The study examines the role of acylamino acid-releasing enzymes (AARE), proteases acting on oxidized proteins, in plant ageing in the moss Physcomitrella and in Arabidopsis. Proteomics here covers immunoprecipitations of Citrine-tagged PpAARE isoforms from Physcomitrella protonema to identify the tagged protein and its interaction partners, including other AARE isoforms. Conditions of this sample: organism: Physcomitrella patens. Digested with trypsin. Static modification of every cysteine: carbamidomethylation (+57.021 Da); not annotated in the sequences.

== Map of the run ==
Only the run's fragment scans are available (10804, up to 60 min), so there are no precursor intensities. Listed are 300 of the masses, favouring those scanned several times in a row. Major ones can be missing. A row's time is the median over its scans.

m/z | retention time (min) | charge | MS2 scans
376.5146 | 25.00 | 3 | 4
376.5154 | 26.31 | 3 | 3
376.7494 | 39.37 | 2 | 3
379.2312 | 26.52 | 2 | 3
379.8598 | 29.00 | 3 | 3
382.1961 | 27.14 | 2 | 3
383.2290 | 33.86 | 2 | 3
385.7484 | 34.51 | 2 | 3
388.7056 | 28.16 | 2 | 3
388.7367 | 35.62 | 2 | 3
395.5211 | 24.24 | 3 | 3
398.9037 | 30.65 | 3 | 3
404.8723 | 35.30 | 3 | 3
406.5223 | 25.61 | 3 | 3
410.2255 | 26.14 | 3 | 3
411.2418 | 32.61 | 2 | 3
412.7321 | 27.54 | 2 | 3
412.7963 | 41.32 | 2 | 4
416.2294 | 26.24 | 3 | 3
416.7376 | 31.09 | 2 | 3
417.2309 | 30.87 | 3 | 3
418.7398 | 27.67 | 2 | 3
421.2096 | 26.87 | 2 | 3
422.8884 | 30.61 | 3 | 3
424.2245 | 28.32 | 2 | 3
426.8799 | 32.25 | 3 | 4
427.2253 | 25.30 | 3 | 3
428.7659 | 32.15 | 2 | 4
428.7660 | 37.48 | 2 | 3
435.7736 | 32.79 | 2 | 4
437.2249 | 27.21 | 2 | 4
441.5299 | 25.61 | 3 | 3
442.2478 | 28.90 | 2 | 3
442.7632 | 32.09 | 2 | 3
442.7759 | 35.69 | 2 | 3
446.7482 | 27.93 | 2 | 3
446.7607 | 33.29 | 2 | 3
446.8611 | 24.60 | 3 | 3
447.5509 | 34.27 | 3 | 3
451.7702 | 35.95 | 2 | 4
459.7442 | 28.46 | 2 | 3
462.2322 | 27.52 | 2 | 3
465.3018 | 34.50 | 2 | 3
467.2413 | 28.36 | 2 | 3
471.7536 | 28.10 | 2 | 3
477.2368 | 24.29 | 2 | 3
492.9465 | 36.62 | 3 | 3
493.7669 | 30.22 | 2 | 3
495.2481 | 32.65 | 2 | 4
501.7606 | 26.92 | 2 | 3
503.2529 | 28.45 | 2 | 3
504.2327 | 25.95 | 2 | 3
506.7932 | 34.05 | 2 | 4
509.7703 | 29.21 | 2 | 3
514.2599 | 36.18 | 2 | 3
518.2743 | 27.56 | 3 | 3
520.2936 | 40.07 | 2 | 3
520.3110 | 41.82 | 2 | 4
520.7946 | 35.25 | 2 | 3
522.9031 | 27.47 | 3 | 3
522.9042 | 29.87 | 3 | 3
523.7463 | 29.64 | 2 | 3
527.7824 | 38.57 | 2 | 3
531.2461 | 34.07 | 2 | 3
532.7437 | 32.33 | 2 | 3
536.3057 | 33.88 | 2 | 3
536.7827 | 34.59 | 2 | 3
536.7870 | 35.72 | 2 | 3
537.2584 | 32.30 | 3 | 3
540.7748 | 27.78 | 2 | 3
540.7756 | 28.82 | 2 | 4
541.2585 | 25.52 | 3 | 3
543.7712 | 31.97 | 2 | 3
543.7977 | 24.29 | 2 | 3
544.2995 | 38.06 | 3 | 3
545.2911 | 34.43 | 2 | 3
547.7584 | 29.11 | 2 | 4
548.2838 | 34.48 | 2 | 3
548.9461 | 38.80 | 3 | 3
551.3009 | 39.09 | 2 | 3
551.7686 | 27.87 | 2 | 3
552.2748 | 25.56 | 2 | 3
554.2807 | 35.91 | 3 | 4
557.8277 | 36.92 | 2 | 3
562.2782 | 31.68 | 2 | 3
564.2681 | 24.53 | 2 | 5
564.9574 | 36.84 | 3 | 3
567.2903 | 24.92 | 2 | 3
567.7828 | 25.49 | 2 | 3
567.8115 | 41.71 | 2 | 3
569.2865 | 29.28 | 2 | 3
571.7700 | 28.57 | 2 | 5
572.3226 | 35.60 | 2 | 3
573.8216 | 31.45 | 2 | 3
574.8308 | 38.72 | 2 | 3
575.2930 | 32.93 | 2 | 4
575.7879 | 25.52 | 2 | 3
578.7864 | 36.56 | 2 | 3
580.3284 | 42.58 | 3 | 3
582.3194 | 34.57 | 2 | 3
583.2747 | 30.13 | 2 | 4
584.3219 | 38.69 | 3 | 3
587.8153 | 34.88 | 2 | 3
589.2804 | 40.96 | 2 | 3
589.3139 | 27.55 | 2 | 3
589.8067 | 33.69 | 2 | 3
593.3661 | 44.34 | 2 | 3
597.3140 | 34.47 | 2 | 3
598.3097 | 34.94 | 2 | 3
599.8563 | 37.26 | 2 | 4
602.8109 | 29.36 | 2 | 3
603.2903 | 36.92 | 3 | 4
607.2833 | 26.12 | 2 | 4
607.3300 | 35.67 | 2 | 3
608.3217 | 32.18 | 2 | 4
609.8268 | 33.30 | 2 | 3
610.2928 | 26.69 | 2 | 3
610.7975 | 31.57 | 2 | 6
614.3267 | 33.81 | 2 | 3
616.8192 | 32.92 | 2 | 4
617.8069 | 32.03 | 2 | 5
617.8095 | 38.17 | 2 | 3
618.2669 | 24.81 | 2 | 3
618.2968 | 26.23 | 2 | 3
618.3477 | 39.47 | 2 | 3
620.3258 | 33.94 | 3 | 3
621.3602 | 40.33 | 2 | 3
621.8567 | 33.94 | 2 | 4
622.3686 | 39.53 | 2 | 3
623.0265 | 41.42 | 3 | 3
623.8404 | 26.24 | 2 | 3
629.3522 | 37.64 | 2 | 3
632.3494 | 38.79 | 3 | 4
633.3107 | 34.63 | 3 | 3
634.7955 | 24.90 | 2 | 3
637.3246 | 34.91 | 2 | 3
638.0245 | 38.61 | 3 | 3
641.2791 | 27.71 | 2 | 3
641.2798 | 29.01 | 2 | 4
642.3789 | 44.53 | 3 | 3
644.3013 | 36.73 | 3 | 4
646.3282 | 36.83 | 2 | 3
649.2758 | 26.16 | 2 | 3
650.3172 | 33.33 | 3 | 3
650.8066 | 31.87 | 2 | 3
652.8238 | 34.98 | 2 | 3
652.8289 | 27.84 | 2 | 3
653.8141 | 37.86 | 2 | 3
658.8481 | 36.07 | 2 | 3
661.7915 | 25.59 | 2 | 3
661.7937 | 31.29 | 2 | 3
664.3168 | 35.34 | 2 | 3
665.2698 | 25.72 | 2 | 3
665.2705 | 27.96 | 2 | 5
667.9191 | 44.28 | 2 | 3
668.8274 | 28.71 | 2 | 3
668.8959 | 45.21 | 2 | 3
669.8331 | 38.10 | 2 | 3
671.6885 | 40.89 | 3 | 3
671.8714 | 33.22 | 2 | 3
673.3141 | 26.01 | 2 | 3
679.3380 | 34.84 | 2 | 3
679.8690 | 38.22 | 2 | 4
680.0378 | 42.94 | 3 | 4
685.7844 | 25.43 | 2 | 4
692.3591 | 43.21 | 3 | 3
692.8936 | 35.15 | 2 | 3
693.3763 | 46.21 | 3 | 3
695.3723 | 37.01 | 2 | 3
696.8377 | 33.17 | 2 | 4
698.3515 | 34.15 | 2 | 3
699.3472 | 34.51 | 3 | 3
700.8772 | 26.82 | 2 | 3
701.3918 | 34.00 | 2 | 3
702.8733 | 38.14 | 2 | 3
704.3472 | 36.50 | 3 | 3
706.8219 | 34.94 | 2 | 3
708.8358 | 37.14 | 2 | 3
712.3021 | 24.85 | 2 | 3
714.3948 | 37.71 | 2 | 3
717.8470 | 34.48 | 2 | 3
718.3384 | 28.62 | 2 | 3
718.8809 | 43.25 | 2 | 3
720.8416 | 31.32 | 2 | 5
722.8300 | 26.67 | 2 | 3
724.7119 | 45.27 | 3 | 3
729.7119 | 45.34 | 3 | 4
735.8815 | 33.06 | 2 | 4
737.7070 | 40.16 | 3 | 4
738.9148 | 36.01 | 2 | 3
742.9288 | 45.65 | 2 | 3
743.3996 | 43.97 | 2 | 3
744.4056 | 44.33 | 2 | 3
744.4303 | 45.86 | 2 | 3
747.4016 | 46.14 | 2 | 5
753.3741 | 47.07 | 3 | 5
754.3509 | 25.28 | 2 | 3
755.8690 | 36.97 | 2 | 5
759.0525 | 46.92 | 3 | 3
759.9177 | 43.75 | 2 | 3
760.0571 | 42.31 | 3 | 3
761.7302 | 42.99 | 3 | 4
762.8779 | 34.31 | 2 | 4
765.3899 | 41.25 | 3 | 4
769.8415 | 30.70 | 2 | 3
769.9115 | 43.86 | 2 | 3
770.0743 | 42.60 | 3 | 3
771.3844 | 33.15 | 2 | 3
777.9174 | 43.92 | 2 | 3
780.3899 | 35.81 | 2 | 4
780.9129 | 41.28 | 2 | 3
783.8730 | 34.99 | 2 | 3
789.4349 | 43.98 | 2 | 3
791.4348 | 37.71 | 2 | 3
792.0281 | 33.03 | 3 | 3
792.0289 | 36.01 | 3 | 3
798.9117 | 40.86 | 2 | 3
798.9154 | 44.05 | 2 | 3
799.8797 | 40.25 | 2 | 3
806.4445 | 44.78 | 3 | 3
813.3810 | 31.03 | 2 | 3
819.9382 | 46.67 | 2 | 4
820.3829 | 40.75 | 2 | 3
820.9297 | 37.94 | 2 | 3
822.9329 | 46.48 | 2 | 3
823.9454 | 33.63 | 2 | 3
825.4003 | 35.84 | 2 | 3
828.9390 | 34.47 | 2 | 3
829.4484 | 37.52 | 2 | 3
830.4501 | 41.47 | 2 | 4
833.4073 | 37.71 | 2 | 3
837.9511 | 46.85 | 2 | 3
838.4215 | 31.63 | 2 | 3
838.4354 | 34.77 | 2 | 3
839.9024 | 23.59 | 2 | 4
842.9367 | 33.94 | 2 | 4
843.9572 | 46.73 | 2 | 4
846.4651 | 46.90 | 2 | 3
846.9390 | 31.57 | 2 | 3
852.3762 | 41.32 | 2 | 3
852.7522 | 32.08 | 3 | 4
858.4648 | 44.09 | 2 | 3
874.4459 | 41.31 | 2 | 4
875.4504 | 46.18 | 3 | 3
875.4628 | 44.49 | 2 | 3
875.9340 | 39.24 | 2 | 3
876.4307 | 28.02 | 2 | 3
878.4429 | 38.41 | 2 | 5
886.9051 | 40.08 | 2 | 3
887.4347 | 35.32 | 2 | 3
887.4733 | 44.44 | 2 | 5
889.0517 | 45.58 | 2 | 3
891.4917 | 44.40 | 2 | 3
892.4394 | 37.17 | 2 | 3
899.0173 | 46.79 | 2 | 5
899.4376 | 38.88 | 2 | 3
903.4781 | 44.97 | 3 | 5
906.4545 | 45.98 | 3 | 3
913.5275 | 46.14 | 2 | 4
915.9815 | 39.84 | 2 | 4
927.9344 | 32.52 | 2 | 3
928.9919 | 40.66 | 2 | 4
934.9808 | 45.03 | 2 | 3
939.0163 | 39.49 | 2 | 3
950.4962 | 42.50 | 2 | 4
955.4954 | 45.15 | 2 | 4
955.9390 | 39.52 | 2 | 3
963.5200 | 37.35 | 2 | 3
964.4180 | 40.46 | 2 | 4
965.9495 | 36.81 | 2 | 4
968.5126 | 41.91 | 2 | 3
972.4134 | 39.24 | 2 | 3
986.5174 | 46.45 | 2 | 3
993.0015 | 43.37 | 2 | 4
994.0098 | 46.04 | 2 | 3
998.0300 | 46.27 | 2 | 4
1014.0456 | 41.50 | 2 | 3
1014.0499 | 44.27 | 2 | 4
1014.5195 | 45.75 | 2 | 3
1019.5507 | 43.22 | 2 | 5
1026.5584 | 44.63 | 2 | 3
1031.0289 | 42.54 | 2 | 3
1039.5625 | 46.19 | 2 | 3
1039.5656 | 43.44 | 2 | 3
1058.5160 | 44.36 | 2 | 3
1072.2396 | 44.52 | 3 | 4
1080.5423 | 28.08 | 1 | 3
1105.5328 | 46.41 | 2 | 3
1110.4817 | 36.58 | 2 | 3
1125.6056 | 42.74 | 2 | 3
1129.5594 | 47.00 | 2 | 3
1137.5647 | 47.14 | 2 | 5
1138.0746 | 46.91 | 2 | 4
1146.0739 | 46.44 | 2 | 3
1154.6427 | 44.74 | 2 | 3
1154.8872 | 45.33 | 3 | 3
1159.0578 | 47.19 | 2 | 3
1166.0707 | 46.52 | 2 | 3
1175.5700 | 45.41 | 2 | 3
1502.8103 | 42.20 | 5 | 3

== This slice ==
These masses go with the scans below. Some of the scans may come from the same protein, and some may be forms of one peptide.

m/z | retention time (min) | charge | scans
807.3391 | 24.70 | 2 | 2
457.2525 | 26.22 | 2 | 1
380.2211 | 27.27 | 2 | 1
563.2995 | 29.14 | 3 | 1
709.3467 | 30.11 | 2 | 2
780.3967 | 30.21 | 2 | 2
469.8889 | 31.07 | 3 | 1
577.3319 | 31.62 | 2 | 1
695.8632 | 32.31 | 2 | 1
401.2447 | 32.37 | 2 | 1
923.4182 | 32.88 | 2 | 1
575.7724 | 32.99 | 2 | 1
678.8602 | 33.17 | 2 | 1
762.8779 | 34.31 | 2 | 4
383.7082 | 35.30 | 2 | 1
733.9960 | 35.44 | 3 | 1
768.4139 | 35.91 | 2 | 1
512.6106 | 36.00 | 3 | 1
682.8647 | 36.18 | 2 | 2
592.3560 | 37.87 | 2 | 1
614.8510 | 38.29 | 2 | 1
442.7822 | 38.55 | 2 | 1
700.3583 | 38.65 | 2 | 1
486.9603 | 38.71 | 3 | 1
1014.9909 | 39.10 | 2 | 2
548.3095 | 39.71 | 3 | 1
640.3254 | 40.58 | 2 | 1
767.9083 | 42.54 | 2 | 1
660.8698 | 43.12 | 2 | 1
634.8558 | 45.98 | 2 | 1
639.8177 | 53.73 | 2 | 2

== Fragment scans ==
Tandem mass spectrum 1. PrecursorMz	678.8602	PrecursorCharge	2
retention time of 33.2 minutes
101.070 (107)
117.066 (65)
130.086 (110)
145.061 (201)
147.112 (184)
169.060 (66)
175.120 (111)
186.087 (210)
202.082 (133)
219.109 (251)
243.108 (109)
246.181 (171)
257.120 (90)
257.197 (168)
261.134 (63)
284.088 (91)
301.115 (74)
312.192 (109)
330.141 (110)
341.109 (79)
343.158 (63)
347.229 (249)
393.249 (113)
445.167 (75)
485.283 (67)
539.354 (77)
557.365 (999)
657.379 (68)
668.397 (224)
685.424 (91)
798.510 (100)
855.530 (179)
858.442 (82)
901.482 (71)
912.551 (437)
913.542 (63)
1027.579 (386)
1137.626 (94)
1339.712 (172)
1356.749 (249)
Top candidate: SGGQDGGLQPLTVK (confidence 99%)
Assignments:
m/z 101.070: imm(Q)
m/z 117.066: a2
m/z 130.086: y1-NH3
m/z 145.061: b2
m/z 147.112: y1
m/z 186.087: internal-GQ
m/z 202.082: b3
m/z 243.108: internal-GGQ
m/z 246.181: y2
m/z 301.115: internal-GQD
m/z 312.192: internal-PLT
m/z 330.141: b4
m/z 347.229: y3
m/z 445.167: b5
m/z 539.354: y5-H2O
m/z 557.365: y5
m/z 668.397: y6-NH3
m/z 685.424: y6
m/z 798.510: y7
m/z 855.530: y8
m/z 912.551: y9
m/z 1027.579: y10
m/z 1137.626: y11-H2O

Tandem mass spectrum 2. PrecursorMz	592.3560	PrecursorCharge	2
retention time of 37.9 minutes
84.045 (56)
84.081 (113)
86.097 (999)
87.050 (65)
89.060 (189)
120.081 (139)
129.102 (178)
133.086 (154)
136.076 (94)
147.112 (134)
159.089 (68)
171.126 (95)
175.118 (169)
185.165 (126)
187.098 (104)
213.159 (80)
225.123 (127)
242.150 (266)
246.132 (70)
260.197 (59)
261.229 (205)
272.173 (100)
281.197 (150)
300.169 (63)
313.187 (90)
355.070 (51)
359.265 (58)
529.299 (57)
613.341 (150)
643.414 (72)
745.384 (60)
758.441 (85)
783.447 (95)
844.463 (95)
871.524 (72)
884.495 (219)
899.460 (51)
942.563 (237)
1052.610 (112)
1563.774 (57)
Top candidate: IQALDNGLVIK (confidence 99%)
Assignments:
m/z 84.045: imm(Q-NH3)
m/z 84.081: imm(K-NH3)
m/z 86.097: imm(L/I)
m/z 129.102: y1-H2O
m/z 147.112: y1
m/z 185.165: internal-LV-CO
m/z 213.159: internal-LV
m/z 225.123: b2-NH3
m/z 242.150: b2
m/z 260.197: y2
m/z 313.187: b3
m/z 359.265: y3
m/z 643.414: y6
m/z 758.441: y7
m/z 871.524: y8
m/z 942.563: y9
m/z 1052.610: y10-H2O

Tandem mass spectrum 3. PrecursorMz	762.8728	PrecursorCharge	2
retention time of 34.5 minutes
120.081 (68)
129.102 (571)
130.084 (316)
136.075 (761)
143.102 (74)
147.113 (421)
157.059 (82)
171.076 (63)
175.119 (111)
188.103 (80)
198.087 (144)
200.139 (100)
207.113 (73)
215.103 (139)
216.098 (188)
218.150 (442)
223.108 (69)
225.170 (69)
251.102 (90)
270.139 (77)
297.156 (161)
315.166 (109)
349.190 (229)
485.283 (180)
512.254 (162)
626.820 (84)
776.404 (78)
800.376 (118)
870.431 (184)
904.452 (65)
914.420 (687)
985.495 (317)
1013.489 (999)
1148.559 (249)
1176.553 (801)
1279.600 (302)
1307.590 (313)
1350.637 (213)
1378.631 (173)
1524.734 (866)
Top candidate: [Acetyl]-TELREENVYMAK (confidence 99%)
Assignments:
m/z 129.102: y1-H2O
m/z 130.084: y1-NH3
m/z 136.075: imm(Y)
m/z 147.113: y1
m/z 200.139: y2-H2O
m/z 218.150: y2
m/z 349.190: y3
m/z 512.254: y4
m/z 626.820: y10²⁺
m/z 800.376: b6
m/z 914.420: b7
m/z 985.495: a8
m/z 1013.489: b8
m/z 1148.559: a9
m/z 1176.553: b9
m/z 1279.600: a10
m/z 1307.590: b10
m/z 1350.637: a11
m/z 1378.631: b11
m/z 1524.734: precursor

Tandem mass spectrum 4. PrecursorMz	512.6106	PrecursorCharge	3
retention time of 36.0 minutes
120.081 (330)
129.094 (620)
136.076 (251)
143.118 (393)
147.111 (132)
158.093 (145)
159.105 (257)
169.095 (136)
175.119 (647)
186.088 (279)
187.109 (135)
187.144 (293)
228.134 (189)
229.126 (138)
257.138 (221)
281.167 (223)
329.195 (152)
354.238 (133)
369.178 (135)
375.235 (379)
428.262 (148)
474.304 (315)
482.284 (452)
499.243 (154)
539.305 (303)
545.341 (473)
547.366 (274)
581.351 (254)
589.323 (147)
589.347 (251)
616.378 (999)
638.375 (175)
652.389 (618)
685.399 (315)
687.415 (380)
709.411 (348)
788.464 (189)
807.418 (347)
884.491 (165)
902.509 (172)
Top candidate: AGGAYTLNTAAAVTVR (confidence 99%)
Assignments:
m/z 136.076: imm(Y)
m/z 158.093: a3
m/z 175.119: y1
m/z 186.088: b3
m/z 375.235: y3
m/z 474.304: y4
m/z 545.341: y5
m/z 616.378: y6
m/z 687.415: y7
m/z 788.464: y8
m/z 884.491: y9-H2O
m/z 902.509: y9

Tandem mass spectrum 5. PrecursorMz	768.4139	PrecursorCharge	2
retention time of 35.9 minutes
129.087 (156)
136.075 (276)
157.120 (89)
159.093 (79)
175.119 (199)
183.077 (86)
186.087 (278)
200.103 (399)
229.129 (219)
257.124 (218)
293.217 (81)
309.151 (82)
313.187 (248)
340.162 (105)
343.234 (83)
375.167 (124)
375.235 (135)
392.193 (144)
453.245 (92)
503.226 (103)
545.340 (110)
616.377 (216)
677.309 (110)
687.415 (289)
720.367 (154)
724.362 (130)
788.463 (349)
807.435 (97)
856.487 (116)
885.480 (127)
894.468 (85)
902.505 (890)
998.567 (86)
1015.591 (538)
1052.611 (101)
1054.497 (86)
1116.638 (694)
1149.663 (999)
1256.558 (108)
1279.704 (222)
Same neutral mass as scan 4, in a different charge state and at about the same time. The peaks in common include that scan's b3, y1, y3, y5, y6, y7, y8 and y9.
Top candidate: AGGAYTLNTAAAVTVR (confidence 99%)
Assignments:
m/z 136.075: imm(Y)
m/z 175.119: y1
m/z 186.087: b3
m/z 229.129: a4
m/z 257.124: b4
m/z 313.187: internal-AAAV
m/z 375.235: y3
m/z 503.226: b6-H2O
m/z 545.340: y5
m/z 616.377: y6
m/z 687.415: y7
m/z 788.463: y8
m/z 885.480: y9-NH3
m/z 902.505: y9
m/z 998.567: y10-NH3
m/z 1015.591: y10
m/z 1116.638: y11
m/z 1279.704: y12
Further peaks fit a co-eluting peptide: ALPSDCGITVDYAR/2 at m/z 769.37, with y6 724.362, y8 894.468, y9 1054.497, y11 1256.558

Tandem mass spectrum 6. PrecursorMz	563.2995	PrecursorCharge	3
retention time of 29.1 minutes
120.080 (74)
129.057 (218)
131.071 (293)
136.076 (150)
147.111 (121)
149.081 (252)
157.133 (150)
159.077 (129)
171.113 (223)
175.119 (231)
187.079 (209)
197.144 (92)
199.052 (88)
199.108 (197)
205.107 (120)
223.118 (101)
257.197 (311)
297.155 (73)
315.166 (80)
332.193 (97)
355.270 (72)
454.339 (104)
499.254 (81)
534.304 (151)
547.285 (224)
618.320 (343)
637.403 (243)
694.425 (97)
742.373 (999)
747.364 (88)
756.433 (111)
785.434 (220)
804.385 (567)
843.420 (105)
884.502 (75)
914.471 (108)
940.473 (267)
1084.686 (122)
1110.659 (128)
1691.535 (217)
Top candidate: KIIVNCGVGEASQNAK (confidence 99%)
Assignments:
m/z 147.111: y1
m/z 315.166: y3-NH3
m/z 332.193: y3
m/z 355.270: b3
m/z 454.339: b4
m/z 547.285: y5
m/z 618.320: y6
m/z 747.364: y7
m/z 785.434: b7
m/z 804.385: y8
m/z 884.502: b8

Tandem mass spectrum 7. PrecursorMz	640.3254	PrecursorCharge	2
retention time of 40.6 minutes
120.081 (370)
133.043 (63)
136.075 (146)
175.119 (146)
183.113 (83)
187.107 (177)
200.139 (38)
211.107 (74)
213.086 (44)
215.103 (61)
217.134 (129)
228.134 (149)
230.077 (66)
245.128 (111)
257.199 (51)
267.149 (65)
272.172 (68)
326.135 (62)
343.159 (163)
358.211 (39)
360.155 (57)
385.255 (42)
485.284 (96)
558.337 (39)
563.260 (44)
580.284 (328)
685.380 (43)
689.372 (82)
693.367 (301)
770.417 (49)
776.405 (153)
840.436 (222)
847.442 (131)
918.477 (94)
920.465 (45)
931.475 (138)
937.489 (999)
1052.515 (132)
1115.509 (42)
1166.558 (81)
Top candidate: INDPFLNGSFR (confidence 99%)
Assignments:
m/z 120.081: imm(F)
m/z 175.119: y1
m/z 200.139: a2
m/z 211.107: b2-NH3
m/z 213.086: internal-DP
m/z 217.134: internal-PF-CO
m/z 228.134: b2
m/z 230.077: internal-ND
m/z 245.128: internal-PF
m/z 326.135: b3-NH3
m/z 343.159: b3
m/z 358.211: internal-PFL
m/z 360.155: internal-DPF
m/z 563.260: y5-NH3
m/z 580.284: y5
m/z 693.367: y6
m/z 840.436: y7
m/z 920.465: y8-NH3
m/z 937.489: y8
m/z 1052.515: y9
m/z 1166.558: y10

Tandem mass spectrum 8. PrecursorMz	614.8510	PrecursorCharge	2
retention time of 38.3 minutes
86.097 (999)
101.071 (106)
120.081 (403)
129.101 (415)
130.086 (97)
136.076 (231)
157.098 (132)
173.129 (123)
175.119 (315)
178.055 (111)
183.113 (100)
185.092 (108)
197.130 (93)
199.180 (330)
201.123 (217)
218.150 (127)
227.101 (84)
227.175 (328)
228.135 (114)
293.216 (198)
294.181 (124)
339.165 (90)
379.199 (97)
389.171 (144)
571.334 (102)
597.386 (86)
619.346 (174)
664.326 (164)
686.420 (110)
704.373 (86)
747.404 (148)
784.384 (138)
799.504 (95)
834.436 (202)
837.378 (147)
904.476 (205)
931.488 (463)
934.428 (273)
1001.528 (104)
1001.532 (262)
Top candidate: LLAPSGAPEVFK (confidence 99%)
Assignments:
m/z 86.097: imm(L/I)
m/z 120.081: imm(F)
m/z 129.101: y1-H2O
m/z 130.086: y1-NH3
m/z 157.098: internal-PS-CO
m/z 185.092: internal-PS
m/z 199.180: a2
m/z 227.101: internal-PE
m/z 227.175: b2
m/z 294.181: y2
m/z 619.346: y5
m/z 747.404: y7
m/z 834.436: y8
m/z 931.488: y9

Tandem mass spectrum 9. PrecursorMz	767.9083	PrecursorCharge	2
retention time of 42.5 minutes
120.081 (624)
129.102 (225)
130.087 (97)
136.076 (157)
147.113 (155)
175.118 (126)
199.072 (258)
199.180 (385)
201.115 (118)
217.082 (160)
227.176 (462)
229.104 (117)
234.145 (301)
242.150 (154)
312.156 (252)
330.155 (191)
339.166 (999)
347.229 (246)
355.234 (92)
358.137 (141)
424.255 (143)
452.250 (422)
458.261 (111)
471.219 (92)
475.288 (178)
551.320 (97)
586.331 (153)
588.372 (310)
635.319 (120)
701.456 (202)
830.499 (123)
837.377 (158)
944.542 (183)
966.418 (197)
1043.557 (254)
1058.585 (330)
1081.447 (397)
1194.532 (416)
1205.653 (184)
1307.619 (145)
Top candidate: ESLFNNEILQISK (confidence 99%)
Assignments:
m/z 120.081: imm(F)
m/z 129.102: y1-H2O
m/z 130.087: y1-NH3
m/z 147.113: y1
m/z 199.072: b2-H2O
m/z 217.082: b2
m/z 234.145: y2
m/z 312.156: b3-H2O
m/z 347.229: y3
m/z 355.234: internal-ILQ
m/z 358.137: internal-NNE
m/z 458.261: y4-NH3
m/z 471.219: internal-NNEI
m/z 475.288: y4
m/z 588.372: y5
m/z 701.456: y6
m/z 830.499: y7
m/z 944.542: y8
m/z 1058.585: y9
m/z 1205.653: y10
Further peaks fit a co-eluting peptide: LLILDESDEMLSR/2 at m/z 767.39, with y1 175.118, b2 227.176, y5 635.319, y7 837.377, y8 966.418, y9 1081.447, y10 1194.532, y11 1307.619

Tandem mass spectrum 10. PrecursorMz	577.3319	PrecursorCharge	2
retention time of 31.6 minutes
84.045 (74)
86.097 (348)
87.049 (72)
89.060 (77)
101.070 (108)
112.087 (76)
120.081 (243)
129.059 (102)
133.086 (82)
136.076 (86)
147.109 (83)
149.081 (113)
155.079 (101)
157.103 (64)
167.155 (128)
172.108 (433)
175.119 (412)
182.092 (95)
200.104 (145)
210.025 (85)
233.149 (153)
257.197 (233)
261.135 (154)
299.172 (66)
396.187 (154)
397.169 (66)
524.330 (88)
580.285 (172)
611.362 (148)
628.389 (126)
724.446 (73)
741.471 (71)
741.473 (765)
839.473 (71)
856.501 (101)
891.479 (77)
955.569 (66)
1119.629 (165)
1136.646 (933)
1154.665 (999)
Top candidate: unassigned

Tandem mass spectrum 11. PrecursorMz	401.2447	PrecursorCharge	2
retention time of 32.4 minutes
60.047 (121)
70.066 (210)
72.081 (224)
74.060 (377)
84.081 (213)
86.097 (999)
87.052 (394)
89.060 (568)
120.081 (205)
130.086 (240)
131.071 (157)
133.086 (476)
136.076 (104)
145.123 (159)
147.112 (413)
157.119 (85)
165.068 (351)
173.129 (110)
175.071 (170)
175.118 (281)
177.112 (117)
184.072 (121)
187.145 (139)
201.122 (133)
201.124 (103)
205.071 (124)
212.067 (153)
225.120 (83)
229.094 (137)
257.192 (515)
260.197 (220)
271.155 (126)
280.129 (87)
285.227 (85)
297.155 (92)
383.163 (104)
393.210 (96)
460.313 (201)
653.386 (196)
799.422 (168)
Top candidate: NNISLLK (confidence 95%)
Assignments:
m/z 84.081: imm(K-NH3)
m/z 86.097: imm(L/I)
m/z 130.086: y1-NH3
m/z 147.112: y1
m/z 212.067: b2-NH3
m/z 229.094: b2
m/z 260.197: y2
m/z 460.313: y4

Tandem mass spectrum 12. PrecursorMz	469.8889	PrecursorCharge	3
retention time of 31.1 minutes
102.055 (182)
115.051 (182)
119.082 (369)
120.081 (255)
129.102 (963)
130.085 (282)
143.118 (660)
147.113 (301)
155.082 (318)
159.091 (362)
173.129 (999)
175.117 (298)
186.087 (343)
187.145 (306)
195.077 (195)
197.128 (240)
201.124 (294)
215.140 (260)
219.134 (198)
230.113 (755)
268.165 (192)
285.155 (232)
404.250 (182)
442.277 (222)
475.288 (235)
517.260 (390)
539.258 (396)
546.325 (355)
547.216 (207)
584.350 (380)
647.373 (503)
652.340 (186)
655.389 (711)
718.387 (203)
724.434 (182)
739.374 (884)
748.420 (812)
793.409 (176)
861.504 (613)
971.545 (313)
Top candidate: AVGIWNCKDCGK (confidence 60%)
Assignments:
m/z 129.102: y1-H2O
m/z 130.085: y1-NH3
m/z 143.118: a2
m/z 147.113: y1
m/z 159.091: imm(W)

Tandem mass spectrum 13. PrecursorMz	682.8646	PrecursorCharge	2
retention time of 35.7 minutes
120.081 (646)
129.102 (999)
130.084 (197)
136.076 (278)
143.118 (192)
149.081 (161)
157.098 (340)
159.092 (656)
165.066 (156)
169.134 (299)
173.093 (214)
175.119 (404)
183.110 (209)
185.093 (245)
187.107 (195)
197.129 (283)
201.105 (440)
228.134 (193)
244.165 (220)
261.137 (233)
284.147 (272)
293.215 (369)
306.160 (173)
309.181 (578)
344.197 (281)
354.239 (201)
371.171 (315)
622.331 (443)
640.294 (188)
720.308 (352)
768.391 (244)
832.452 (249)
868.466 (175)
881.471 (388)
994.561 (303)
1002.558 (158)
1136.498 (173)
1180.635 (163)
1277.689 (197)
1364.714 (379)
Top candidate: SPWLLKENSYK (confidence 99%)
Assignments:
m/z 129.102: y1-H2O
m/z 130.084: y1-NH3
m/z 136.076: imm(Y)
m/z 157.098: a2
m/z 159.092: imm(W)
m/z 185.093: b2
m/z 371.171: b3
m/z 640.294: y5
m/z 768.391: y6
m/z 881.471: y7
m/z 994.561: y8
m/z 1180.635: y9
m/z 1277.689: y10
m/z 1364.714: precursor

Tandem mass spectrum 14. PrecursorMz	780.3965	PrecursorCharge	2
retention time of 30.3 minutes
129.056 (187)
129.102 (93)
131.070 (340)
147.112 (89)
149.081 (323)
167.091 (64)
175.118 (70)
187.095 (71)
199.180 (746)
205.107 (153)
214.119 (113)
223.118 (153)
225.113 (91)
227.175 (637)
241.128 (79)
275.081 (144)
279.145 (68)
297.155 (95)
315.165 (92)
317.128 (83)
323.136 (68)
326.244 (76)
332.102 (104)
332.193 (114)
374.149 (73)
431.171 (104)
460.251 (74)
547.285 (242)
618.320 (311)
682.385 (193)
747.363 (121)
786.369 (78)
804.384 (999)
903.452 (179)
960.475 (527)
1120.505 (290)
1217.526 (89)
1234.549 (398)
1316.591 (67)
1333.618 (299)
Relative to scan 6, the neutral mass is about 128.10 Da lighter. Shared peaks include that scan's y1, y3, y5, y6, y7 and y8. Moved by the same mass: scan 6's b3 to 227.175 (b2 here), b4 to 326.244 (b3 here).
Top candidate: IIVNCGVGEASQNAK (confidence 99%)
Assignments:
m/z 129.102: y1-H2O
m/z 147.112: y1
m/z 199.180: a2
m/z 214.119: internal-VN
m/z 227.175: b2
m/z 275.081: internal-NC
m/z 315.165: y3-NH3
m/z 317.128: internal-CGV
m/z 326.244: b3
m/z 332.102: internal-NCG
m/z 332.193: y3
m/z 374.149: internal-VNC
m/z 431.171: internal-VNCG
m/z 460.251: y4
m/z 547.285: y5
m/z 618.320: y6
m/z 747.363: y7
m/z 786.369: y8-H2O
m/z 804.384: y8
m/z 903.452: y9
m/z 960.475: y10
m/z 1120.505: y11
m/z 1217.526: y12-NH3
m/z 1234.549: y12
m/z 1316.591: y13-NH3
m/z 1333.618: y13

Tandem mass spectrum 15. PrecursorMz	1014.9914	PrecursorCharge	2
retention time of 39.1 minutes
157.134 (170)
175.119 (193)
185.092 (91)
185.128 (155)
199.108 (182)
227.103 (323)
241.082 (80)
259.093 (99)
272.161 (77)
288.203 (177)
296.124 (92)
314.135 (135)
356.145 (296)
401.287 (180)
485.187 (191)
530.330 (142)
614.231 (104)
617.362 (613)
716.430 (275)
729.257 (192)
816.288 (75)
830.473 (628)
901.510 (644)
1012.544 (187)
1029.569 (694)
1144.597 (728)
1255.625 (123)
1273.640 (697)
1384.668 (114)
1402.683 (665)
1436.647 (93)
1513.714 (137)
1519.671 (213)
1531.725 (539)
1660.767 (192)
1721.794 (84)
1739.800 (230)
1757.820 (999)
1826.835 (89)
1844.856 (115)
Top candidate: ALSPEEEEDQANVSEILR (confidence 99%)
Assignments:
m/z 157.134: a2
m/z 175.119: y1
m/z 185.092: internal-SP
m/z 185.128: b2
m/z 199.108: internal-PE-CO
m/z 227.103: internal-PE
m/z 241.082: internal-EE-H2O
m/z 259.093: internal-EE
m/z 272.161: b3
m/z 288.203: y2
m/z 296.124: internal-SPE-H2O
m/z 314.135: internal-SPE
m/z 356.145: internal-PEE
m/z 401.287: y3
m/z 485.187: internal-PEEE
m/z 530.330: y4
m/z 614.231: internal-PEEEE
m/z 617.362: y5
m/z 716.430: y6
m/z 729.257: internal-PEEEED
m/z 830.473: y7
m/z 901.510: y8
m/z 1012.544: y9-NH3
m/z 1029.569: y9
m/z 1144.597: y10
m/z 1255.625: y11-H2O
m/z 1273.640: y11
m/z 1384.668: y12-H2O
m/z 1402.683: y12
m/z 1513.714: y13-H2O
m/z 1531.725: y13
m/z 1660.767: y14
m/z 1739.800: y15-H2O
m/z 1757.820: y15
m/z 1826.835: y16-H2O
m/z 1844.856: y16

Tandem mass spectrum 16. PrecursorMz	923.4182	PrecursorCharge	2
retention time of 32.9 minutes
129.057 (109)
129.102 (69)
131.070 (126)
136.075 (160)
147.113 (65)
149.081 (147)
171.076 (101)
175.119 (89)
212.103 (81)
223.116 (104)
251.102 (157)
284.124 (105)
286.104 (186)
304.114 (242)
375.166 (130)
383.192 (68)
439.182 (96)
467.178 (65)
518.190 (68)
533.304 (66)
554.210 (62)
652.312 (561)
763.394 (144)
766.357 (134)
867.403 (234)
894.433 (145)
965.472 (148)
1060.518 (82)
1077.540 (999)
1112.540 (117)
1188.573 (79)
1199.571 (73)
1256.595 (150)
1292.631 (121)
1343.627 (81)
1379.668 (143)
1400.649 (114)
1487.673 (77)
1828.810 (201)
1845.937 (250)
Top candidate: STDYSSQPITNPNYMK (confidence 99%)
Assignments:
m/z 129.102: y1-H2O
m/z 136.075: imm(Y)
m/z 147.113: y1
m/z 171.076: b2-H2O
m/z 212.103: internal-NP
m/z 251.102: internal-YS
m/z 286.104: b3-H2O
m/z 304.114: b3
m/z 375.166: internal-PNY
m/z 439.182: a4
m/z 467.178: b4
m/z 554.210: b5
m/z 652.312: y5
m/z 766.357: y6
m/z 867.403: y7
m/z 1060.518: y9-NH3
m/z 1077.540: y9
m/z 1188.573: y10-NH3
m/z 1292.631: y11
m/z 1379.668: y12
Further peaks fit a co-eluting peptide: QGSSSGSGSFAMTETSAVR/2 at m/z 923.92, with y1 175.119, y5 533.304, y7 763.394, y8 894.433, y9 965.472, y10 1112.540, y11 1199.571, y12 1256.595, y13 1343.627, y14 1400.649, y15 1487.673

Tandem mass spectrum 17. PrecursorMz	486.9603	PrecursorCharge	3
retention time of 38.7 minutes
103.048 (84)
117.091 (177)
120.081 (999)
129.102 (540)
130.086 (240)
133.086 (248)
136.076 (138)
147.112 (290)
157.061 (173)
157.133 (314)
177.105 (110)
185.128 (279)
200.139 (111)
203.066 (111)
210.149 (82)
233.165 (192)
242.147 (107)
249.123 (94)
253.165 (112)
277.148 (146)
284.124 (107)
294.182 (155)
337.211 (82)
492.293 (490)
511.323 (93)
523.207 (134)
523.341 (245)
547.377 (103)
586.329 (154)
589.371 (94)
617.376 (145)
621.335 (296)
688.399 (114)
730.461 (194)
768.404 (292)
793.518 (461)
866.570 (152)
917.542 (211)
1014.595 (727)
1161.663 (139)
Top candidate: IALFPTKNNVTLK (confidence 99%)
Assignments:
m/z 120.081: imm(F)
m/z 129.102: y1-H2O
m/z 130.086: y1-NH3
m/z 147.112: y1
m/z 157.133: a2
m/z 185.128: b2
m/z 688.399: y6
m/z 917.542: y8
m/z 1014.595: y9
m/z 1161.663: y10

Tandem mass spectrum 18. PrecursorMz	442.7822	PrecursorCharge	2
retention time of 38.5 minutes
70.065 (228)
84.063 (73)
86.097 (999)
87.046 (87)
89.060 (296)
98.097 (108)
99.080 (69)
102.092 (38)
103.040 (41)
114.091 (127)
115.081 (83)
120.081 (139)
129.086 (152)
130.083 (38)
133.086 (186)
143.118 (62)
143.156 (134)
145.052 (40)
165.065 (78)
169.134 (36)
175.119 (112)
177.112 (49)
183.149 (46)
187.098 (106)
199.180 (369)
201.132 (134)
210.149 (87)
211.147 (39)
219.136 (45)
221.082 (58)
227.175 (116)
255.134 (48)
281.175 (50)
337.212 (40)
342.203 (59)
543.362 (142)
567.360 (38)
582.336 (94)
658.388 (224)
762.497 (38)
Top candidate: none found

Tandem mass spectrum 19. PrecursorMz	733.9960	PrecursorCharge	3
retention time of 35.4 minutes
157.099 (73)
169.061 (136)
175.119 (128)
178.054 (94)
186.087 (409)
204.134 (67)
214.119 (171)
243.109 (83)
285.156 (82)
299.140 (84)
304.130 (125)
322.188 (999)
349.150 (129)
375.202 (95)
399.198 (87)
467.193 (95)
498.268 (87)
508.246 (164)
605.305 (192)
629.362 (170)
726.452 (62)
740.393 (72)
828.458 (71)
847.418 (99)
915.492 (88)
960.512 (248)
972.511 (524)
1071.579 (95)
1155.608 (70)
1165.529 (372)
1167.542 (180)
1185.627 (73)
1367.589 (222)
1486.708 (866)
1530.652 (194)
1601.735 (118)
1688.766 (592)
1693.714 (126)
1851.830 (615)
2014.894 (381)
Top candidate: ANYYSDYRPSQSYPADFR (confidence 99%)
Assignments:
m/z 169.061: b2-NH3
m/z 175.119: y1
m/z 186.087: b2
m/z 322.188: y2
m/z 349.150: b3
m/z 508.246: y4
m/z 605.305: y5
m/z 1167.542: y10
m/z 1486.708: y12
m/z 1601.735: y13
m/z 1688.766: y14
m/z 1851.830: y15
m/z 2014.894: y16

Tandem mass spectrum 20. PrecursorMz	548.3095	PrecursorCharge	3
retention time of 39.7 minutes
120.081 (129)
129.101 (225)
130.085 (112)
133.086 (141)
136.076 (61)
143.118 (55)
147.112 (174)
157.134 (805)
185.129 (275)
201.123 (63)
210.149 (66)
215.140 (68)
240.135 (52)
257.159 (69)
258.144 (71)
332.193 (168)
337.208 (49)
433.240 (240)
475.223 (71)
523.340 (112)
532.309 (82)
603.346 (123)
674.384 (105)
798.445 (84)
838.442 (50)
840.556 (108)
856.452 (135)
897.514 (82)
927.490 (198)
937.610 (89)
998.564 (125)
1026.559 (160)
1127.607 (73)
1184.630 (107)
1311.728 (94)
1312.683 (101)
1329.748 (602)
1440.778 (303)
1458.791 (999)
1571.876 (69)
Top candidate: ALEGTIRDIAAVTGQK (confidence 99%)
Assignments:
m/z 129.101: y1-H2O
m/z 130.085: y1-NH3
m/z 147.112: y1
m/z 157.134: a2
m/z 185.129: b2
m/z 201.123: internal-VT
m/z 215.140: internal-TI
m/z 257.159: y2-H2O
m/z 258.144: y2-NH3
m/z 332.193: y3
m/z 433.240: y4
m/z 532.309: y5
m/z 603.346: y6
m/z 674.384: y7
m/z 838.442: b8-H2O
m/z 856.452: b8
m/z 1311.728: b13
m/z 1329.748: y13
m/z 1440.778: y14-H2O
m/z 1458.791: y14
m/z 1571.876: y15

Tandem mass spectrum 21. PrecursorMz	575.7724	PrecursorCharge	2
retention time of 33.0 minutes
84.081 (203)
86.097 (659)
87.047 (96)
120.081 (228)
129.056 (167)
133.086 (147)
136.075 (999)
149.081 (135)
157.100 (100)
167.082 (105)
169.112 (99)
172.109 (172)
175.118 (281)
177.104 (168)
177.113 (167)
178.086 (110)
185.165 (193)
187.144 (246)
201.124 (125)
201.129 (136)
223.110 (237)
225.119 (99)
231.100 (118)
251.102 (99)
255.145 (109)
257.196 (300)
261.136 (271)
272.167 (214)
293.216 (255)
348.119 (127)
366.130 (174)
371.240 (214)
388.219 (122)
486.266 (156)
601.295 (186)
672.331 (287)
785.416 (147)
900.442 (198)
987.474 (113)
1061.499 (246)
Top candidate: YSDLADDVPR (confidence 99%)
Assignments:
m/z 86.097: imm(L/I)
m/z 136.075: imm(Y)
m/z 175.118: y1
m/z 223.110: a2
m/z 251.102: b2
m/z 255.145: y2-NH3
m/z 348.119: b3-H2O
m/z 366.130: b3
m/z 371.240: y3
m/z 486.266: y4
m/z 601.295: y5
m/z 672.331: y6
m/z 785.416: y7
m/z 900.442: y8
m/z 987.474: y9

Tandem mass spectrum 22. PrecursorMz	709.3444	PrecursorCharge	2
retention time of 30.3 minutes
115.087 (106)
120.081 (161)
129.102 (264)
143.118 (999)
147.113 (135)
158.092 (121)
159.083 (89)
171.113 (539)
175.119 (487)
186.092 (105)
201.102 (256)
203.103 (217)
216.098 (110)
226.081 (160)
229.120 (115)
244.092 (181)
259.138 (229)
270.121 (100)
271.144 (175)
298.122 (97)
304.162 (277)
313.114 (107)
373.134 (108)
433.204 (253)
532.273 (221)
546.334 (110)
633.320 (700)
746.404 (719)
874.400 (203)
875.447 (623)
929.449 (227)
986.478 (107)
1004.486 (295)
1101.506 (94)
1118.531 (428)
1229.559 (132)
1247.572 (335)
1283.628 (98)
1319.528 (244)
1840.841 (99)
Top candidate: AVENEELTVEER (confidence 99%)
Assignments:
m/z 143.118: a2
m/z 158.092: y1-NH3
m/z 171.113: b2
m/z 175.119: y1
m/z 216.098: internal-EN-CO
m/z 226.081: internal-EN-H2O
m/z 229.120: internal-VE
m/z 244.092: internal-EN
m/z 304.162: y2
m/z 373.134: internal-ENE
m/z 433.204: y3
m/z 532.273: y4
m/z 633.320: y5
m/z 746.404: y6
m/z 875.447: y7
m/z 986.478: y8-H2O
m/z 1004.486: y8
m/z 1101.506: y9-NH3
m/z 1118.531: y9
m/z 1229.559: y10-H2O
m/z 1247.572: y10

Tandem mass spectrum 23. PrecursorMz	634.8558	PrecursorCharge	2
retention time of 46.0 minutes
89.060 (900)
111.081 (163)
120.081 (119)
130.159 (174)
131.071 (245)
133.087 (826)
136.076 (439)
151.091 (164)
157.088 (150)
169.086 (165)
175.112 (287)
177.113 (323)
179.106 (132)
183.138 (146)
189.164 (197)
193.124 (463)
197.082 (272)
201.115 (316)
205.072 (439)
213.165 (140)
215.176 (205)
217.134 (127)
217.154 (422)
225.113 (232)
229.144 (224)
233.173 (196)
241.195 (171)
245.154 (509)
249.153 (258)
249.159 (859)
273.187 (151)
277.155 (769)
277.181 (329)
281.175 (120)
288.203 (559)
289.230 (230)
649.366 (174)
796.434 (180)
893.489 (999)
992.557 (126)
Top candidate: YLVPFVFDLR (confidence 99%)
Assignments:
m/z 120.081: imm(F)
m/z 136.076: imm(Y)
m/z 249.159: a2
m/z 277.155: b2
m/z 288.203: y2
m/z 649.366: y5
m/z 796.434: y6
m/z 893.489: y7
m/z 992.557: y8

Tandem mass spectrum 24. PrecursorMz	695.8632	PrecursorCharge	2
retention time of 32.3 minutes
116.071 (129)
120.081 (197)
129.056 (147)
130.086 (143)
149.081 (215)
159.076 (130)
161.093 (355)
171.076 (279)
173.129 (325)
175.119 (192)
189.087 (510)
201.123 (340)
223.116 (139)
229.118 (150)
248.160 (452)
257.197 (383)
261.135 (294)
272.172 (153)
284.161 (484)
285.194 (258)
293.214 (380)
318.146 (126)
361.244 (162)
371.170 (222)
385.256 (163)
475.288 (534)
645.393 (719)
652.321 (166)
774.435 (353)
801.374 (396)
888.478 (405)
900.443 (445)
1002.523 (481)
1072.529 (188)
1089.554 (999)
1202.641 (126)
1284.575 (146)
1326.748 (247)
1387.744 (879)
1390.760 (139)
Top candidate: TSLSNNEGINLTK (confidence 99%)
Assignments:
m/z 130.086: y1-NH3
m/z 161.093: a2
m/z 171.076: b2-H2O
m/z 173.129: internal-SL-CO
m/z 189.087: b2
m/z 201.123: internal-SL
m/z 248.160: y2
m/z 284.161: b3-H2O
m/z 361.244: y3
m/z 475.288: y4
m/z 645.393: y6
m/z 774.435: y7
m/z 888.478: y8
m/z 1002.523: y9
m/z 1072.529: y10-NH3
m/z 1089.554: y10
m/z 1202.641: y11

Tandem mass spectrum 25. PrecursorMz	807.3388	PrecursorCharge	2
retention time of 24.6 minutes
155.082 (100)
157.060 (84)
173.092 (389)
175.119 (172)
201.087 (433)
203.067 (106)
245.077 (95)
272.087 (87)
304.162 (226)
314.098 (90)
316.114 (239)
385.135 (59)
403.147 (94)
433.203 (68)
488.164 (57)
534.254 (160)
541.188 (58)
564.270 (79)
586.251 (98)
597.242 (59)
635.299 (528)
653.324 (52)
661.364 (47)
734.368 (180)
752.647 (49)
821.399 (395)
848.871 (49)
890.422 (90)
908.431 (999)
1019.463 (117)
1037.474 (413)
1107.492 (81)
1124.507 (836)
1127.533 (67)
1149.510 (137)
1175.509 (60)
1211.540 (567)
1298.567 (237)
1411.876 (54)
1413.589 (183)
Top candidate: AEDSSSESSVTTEER (confidence 99%)
Assignments:
m/z 173.092: a2
m/z 175.119: y1
m/z 201.087: b2
m/z 203.067: internal-DS
m/z 245.077: internal-ED
m/z 304.162: y2
m/z 316.114: b3
m/z 385.135: b4-H2O
m/z 403.147: b4
m/z 433.203: y3
m/z 534.254: y4
m/z 635.299: y5
m/z 734.368: y6
m/z 821.399: y7
m/z 890.422: y8-H2O
m/z 908.431: y8
m/z 1019.463: y9-H2O
m/z 1037.474: y9
m/z 1124.507: y10
m/z 1211.540: y11
m/z 1298.567: y12
m/z 1413.589: y13

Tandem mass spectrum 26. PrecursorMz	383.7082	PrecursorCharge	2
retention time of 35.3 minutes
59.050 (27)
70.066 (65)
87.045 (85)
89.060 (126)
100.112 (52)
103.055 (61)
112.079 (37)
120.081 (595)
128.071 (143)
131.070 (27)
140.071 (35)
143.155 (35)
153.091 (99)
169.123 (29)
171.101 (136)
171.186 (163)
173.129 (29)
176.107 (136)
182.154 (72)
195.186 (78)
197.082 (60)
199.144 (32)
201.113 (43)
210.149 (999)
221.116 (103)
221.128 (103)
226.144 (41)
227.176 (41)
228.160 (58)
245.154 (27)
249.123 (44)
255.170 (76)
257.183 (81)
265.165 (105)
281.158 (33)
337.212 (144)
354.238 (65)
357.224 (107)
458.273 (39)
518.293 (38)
Top candidate: none found

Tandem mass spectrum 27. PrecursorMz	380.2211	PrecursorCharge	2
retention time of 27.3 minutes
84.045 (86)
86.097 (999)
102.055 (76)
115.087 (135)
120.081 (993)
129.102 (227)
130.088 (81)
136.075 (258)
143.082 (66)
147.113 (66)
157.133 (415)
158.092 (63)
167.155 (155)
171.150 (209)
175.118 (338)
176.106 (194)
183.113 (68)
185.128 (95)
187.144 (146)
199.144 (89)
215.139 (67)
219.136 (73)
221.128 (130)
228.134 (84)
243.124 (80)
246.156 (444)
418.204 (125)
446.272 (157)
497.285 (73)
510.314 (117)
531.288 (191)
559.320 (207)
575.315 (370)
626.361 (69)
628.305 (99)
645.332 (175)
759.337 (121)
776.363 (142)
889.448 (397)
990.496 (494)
Relative to scan 20, this peptide measures about 883.48 Da lighter. Recurring here: that scan's b2. Shifted by that mass: that scan's y13 to 446.272 (y4 here), y14 to 575.315 (y5 here).
Top candidate: ALEGTIR (confidence 90%)
Assignments:
m/z 84.045: imm(E-H2O)
m/z 86.097: imm(L/I)
m/z 102.055: imm(E)
m/z 157.133: a2
m/z 158.092: y1-NH3
m/z 175.118: y1
m/z 185.128: b2
m/z 446.272: y4
m/z 575.315: y5

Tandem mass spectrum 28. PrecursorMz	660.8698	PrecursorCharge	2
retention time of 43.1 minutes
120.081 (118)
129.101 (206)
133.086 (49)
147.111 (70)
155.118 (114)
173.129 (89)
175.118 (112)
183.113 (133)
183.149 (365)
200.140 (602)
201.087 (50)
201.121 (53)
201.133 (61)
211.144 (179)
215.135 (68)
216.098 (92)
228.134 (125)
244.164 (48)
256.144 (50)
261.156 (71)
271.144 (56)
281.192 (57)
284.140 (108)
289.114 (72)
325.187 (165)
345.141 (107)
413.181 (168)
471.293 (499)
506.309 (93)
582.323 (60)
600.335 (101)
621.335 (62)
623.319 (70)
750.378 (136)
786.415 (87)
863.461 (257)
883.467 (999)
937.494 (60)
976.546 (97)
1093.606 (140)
Top candidate: NLPLPWEPLNK (confidence 99%)
Assignments:
m/z 129.101: y1-H2O
m/z 147.111: y1
m/z 183.149: internal-LP-CO
m/z 200.140: a2
m/z 211.144: internal-LP
m/z 228.134: b2
m/z 256.144: internal-PW-CO
m/z 261.156: y2
m/z 284.140: internal-PW
m/z 325.187: b3
m/z 413.181: internal-PWE
m/z 471.293: y4
m/z 582.323: y5-H2O
m/z 600.335: y5
m/z 623.319: internal-PLPWE
m/z 786.415: y6
m/z 883.467: y7
m/z 1093.606: y9

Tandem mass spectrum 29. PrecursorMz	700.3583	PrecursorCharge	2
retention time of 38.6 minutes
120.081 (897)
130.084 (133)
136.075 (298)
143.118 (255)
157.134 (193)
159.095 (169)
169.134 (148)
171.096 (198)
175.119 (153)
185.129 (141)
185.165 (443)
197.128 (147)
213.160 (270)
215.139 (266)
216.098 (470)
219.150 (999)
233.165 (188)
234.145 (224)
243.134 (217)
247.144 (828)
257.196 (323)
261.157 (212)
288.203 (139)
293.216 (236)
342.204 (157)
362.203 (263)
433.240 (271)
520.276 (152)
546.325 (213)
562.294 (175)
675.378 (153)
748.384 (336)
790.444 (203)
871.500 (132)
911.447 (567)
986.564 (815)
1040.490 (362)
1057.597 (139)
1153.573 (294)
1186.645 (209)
Top candidate: VFLEYSDIAGASK (confidence 99%)
Assignments:
m/z 120.081: imm(F)
m/z 130.084: y1-NH3
m/z 136.075: imm(Y)
m/z 157.134: internal-IA-CO
m/z 185.129: internal-IA
m/z 215.139: internal-LE-CO
m/z 216.098: internal-GAS
m/z 219.150: a2
m/z 234.145: y2
m/z 243.134: internal-LE
m/z 247.144: b2
m/z 362.203: y4
m/z 433.240: y5
m/z 546.325: y6
m/z 748.384: y8
m/z 911.447: y9
m/z 1040.490: y10
m/z 1153.573: y11

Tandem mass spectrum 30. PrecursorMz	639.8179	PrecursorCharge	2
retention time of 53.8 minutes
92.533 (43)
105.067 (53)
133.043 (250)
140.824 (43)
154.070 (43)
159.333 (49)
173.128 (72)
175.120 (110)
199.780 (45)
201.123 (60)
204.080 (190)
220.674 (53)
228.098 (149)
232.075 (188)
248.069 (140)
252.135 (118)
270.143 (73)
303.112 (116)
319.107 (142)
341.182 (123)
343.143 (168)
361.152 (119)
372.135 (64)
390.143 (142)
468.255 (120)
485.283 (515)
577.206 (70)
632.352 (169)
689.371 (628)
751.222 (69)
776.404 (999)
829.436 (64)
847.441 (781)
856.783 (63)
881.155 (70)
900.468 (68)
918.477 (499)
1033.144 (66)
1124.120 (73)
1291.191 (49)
Top candidate: no reliable match

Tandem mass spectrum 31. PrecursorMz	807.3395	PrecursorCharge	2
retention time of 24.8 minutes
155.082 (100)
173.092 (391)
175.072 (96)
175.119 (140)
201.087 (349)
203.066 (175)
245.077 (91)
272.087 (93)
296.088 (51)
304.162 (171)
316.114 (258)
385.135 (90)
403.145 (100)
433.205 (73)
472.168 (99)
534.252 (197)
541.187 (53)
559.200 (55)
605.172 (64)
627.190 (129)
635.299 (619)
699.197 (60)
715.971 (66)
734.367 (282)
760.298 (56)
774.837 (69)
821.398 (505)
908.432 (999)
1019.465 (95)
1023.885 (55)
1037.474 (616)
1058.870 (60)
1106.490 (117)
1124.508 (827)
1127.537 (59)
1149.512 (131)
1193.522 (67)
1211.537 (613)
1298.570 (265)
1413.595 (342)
The same precursor as scan 25 and at about the same time. The peaks in common include that scan's y6, y7, y8, y9, y10, y11, y12 and y13.
Top candidate: AEDSSSESSVTTEER (confidence 99%)
Assignments:
m/z 173.092: a2
m/z 175.072: internal-SS
m/z 175.119: y1
m/z 201.087: b2
m/z 203.066: internal-DS
m/z 245.077: internal-ED
m/z 304.162: y2
m/z 316.114: b3
m/z 385.135: b4-H2O
m/z 403.145: b4
m/z 433.205: y3
m/z 472.168: b5-H2O
m/z 534.252: y4
m/z 559.200: b6-H2O
m/z 635.299: y5
m/z 734.367: y6
m/z 821.398: y7
m/z 908.432: y8
m/z 1019.465: y9-H2O
m/z 1037.474: y9
m/z 1106.490: y10-H2O
m/z 1124.508: y10
m/z 1193.522: y11-H2O
m/z 1211.537: y11
m/z 1298.570: y12
m/z 1413.595: y13

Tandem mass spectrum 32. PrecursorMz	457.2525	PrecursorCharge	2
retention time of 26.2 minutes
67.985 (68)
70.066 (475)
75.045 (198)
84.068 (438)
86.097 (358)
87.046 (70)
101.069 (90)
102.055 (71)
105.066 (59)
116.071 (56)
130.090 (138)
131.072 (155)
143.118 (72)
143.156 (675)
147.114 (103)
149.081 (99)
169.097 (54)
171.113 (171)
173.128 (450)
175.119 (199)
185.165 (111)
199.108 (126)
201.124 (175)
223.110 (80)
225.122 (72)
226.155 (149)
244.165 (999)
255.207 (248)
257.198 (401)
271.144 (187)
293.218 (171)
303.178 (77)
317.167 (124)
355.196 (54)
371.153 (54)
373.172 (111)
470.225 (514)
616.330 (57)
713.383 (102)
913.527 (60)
Top candidate: VTPTGVDPK (confidence 98%)
Assignments:
m/z 70.066: imm(P)
m/z 147.114: y1
m/z 173.128: a2
m/z 201.124: b2
m/z 226.155: y2-H2O
m/z 244.165: y2
m/z 355.196: internal-PTGV
m/z 373.172: internal-TGVD
m/z 470.225: internal-PTGVD
m/z 616.330: y6
m/z 713.383: y7

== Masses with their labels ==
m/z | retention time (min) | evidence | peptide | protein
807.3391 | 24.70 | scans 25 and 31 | AEDSSSESSVTTEER | Uncharacterized protein (A0A2K1JCE5)
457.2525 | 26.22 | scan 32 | VTPTGVDPK | Uncharacterized protein (A0A2K1JCE5)
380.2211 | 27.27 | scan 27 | ALEGTIR | Large ribosomal subunit protein uL5c (A0A2K1L1W3)
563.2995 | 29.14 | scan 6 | KIIVNCGVGEASQNAK | Large ribosomal subunit protein uL5c (A0A2K1L1W3)
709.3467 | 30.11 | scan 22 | AVENEELTVEER | 14-3-3 domain-containing protein (A9SZ47)
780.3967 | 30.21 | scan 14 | IIVNCGVGEASQNAK | Large ribosomal subunit protein uL5c (A0A2K1L1W3)
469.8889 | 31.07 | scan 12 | AVGIWNCKDCGK (uncertain) | 60S ribosomal protein L37a (A0A2K1JT90), if the peptide is right
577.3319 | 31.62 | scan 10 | unknown | -
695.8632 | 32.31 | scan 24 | TSLSNNEGINLTK | TIC214
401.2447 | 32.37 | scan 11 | NNISLLK | TIC214
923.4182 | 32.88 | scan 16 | STDYSSQPITNPNYMK | HMA domain-containing protein (A0A2K1JIZ8)
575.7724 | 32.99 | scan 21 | YSDLADDVPR | Amine oxidase domain-containing protein (A0A2K1KUL7)
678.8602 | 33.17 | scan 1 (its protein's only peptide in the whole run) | SGGQDGGLQPLTVK | Replication protein A C-terminal domain-containing protein (A9TXC8) (rests on one peptide)
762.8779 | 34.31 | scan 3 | [Acetyl]-TELREENVYMAK | 14-3-3 domain-containing protein (A9SZ47)
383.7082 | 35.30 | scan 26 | unknown | -
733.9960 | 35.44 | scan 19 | ANYYSDYRPSQSYPADFR | HMA domain-containing protein (A0A2K1JIZ8)
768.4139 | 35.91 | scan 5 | AGGAYTLNTAAAVTVR | 60S ribosomal protein L37a (A0A2K1JT90)
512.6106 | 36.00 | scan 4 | AGGAYTLNTAAAVTVR | 60S ribosomal protein L37a (A0A2K1JT90)
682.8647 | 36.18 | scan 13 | SPWLLKENSYK | TIC214
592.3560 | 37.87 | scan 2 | IQALDNGLVIK | TIC214
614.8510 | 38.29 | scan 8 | LLAPSGAPEVFK | Amine oxidase domain-containing protein (A0A2K1KUL7)
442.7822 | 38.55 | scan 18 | unknown | -
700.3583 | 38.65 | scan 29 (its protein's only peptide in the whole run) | VFLEYSDIAGASK | Splicing factor U2af large subunit (A0A2K1IDY1) (rests on one peptide)
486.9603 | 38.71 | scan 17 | IALFPTKNNVTLK | TIC214
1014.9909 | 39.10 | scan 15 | ALSPEEEEDQANVSEILR | Uncharacterized protein (A0A2K1JCE5)
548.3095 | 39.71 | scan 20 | ALEGTIRDIAAVTGQK | Large ribosomal subunit protein uL5c (A0A2K1L1W3)
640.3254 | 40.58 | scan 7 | INDPFLNGSFR | TIC214
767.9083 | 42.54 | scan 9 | ESLFNNEILQISK | TIC214
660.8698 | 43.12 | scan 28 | NLPLPWEPLNK | TIC214
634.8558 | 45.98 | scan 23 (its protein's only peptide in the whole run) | YLVPFVFDLR | Uncharacterized protein (A0A2K1J227) (rests on one peptide)
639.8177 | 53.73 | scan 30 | unknown | -

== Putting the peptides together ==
- Scans 2, 7, 9, 11, 13, 17, 24 and 28: 8 peptides of Protein TIC 214 (TIC214, Q6YXP5, Physcomitrium patens). These scans cover residues 354-364, 371-394, 402-412, 442-452, 709-721, 1303-1315 and 1355-1361 of its 1603 residues.
- Scans 3 and 22: 2 peptides of 14-3-3 domain-containing protein (LOC112280196, A9SZ47, Physcomitrium patens). These scans cover residues 2-13 and 34-45 of its 257 residues.
- Scans 6, 14, 20 and 27: 4 peptides of Large ribosomal subunit protein uL5c (PHYPA_002810, A0A2K1L1W3, Physcomitrium patens). These scans cover residues 102-133 of its 272 residues.
- Scans 8 and 21: 2 peptides of Amine oxidase domain-containing protein (LOC112279939, A0A2K1KUL7, Physcomitrium patens). These scans cover residues 388-397 and 463-474 of its 691 residues.
- Scans 15, 25, 31 and 32: 3 peptides of Uncharacterized protein (LOC112292938, A0A2K1JCE5, Physcomitrium patens). These scans cover residues 106-138 and 234-242 of its 304 residues.
- Scans 16 and 19: 2 peptides of HMA domain-containing protein (LOC112291466, A0A2K1JIZ8, Physcomitrium patens). These scans cover residues 313-346 of its 350 residues.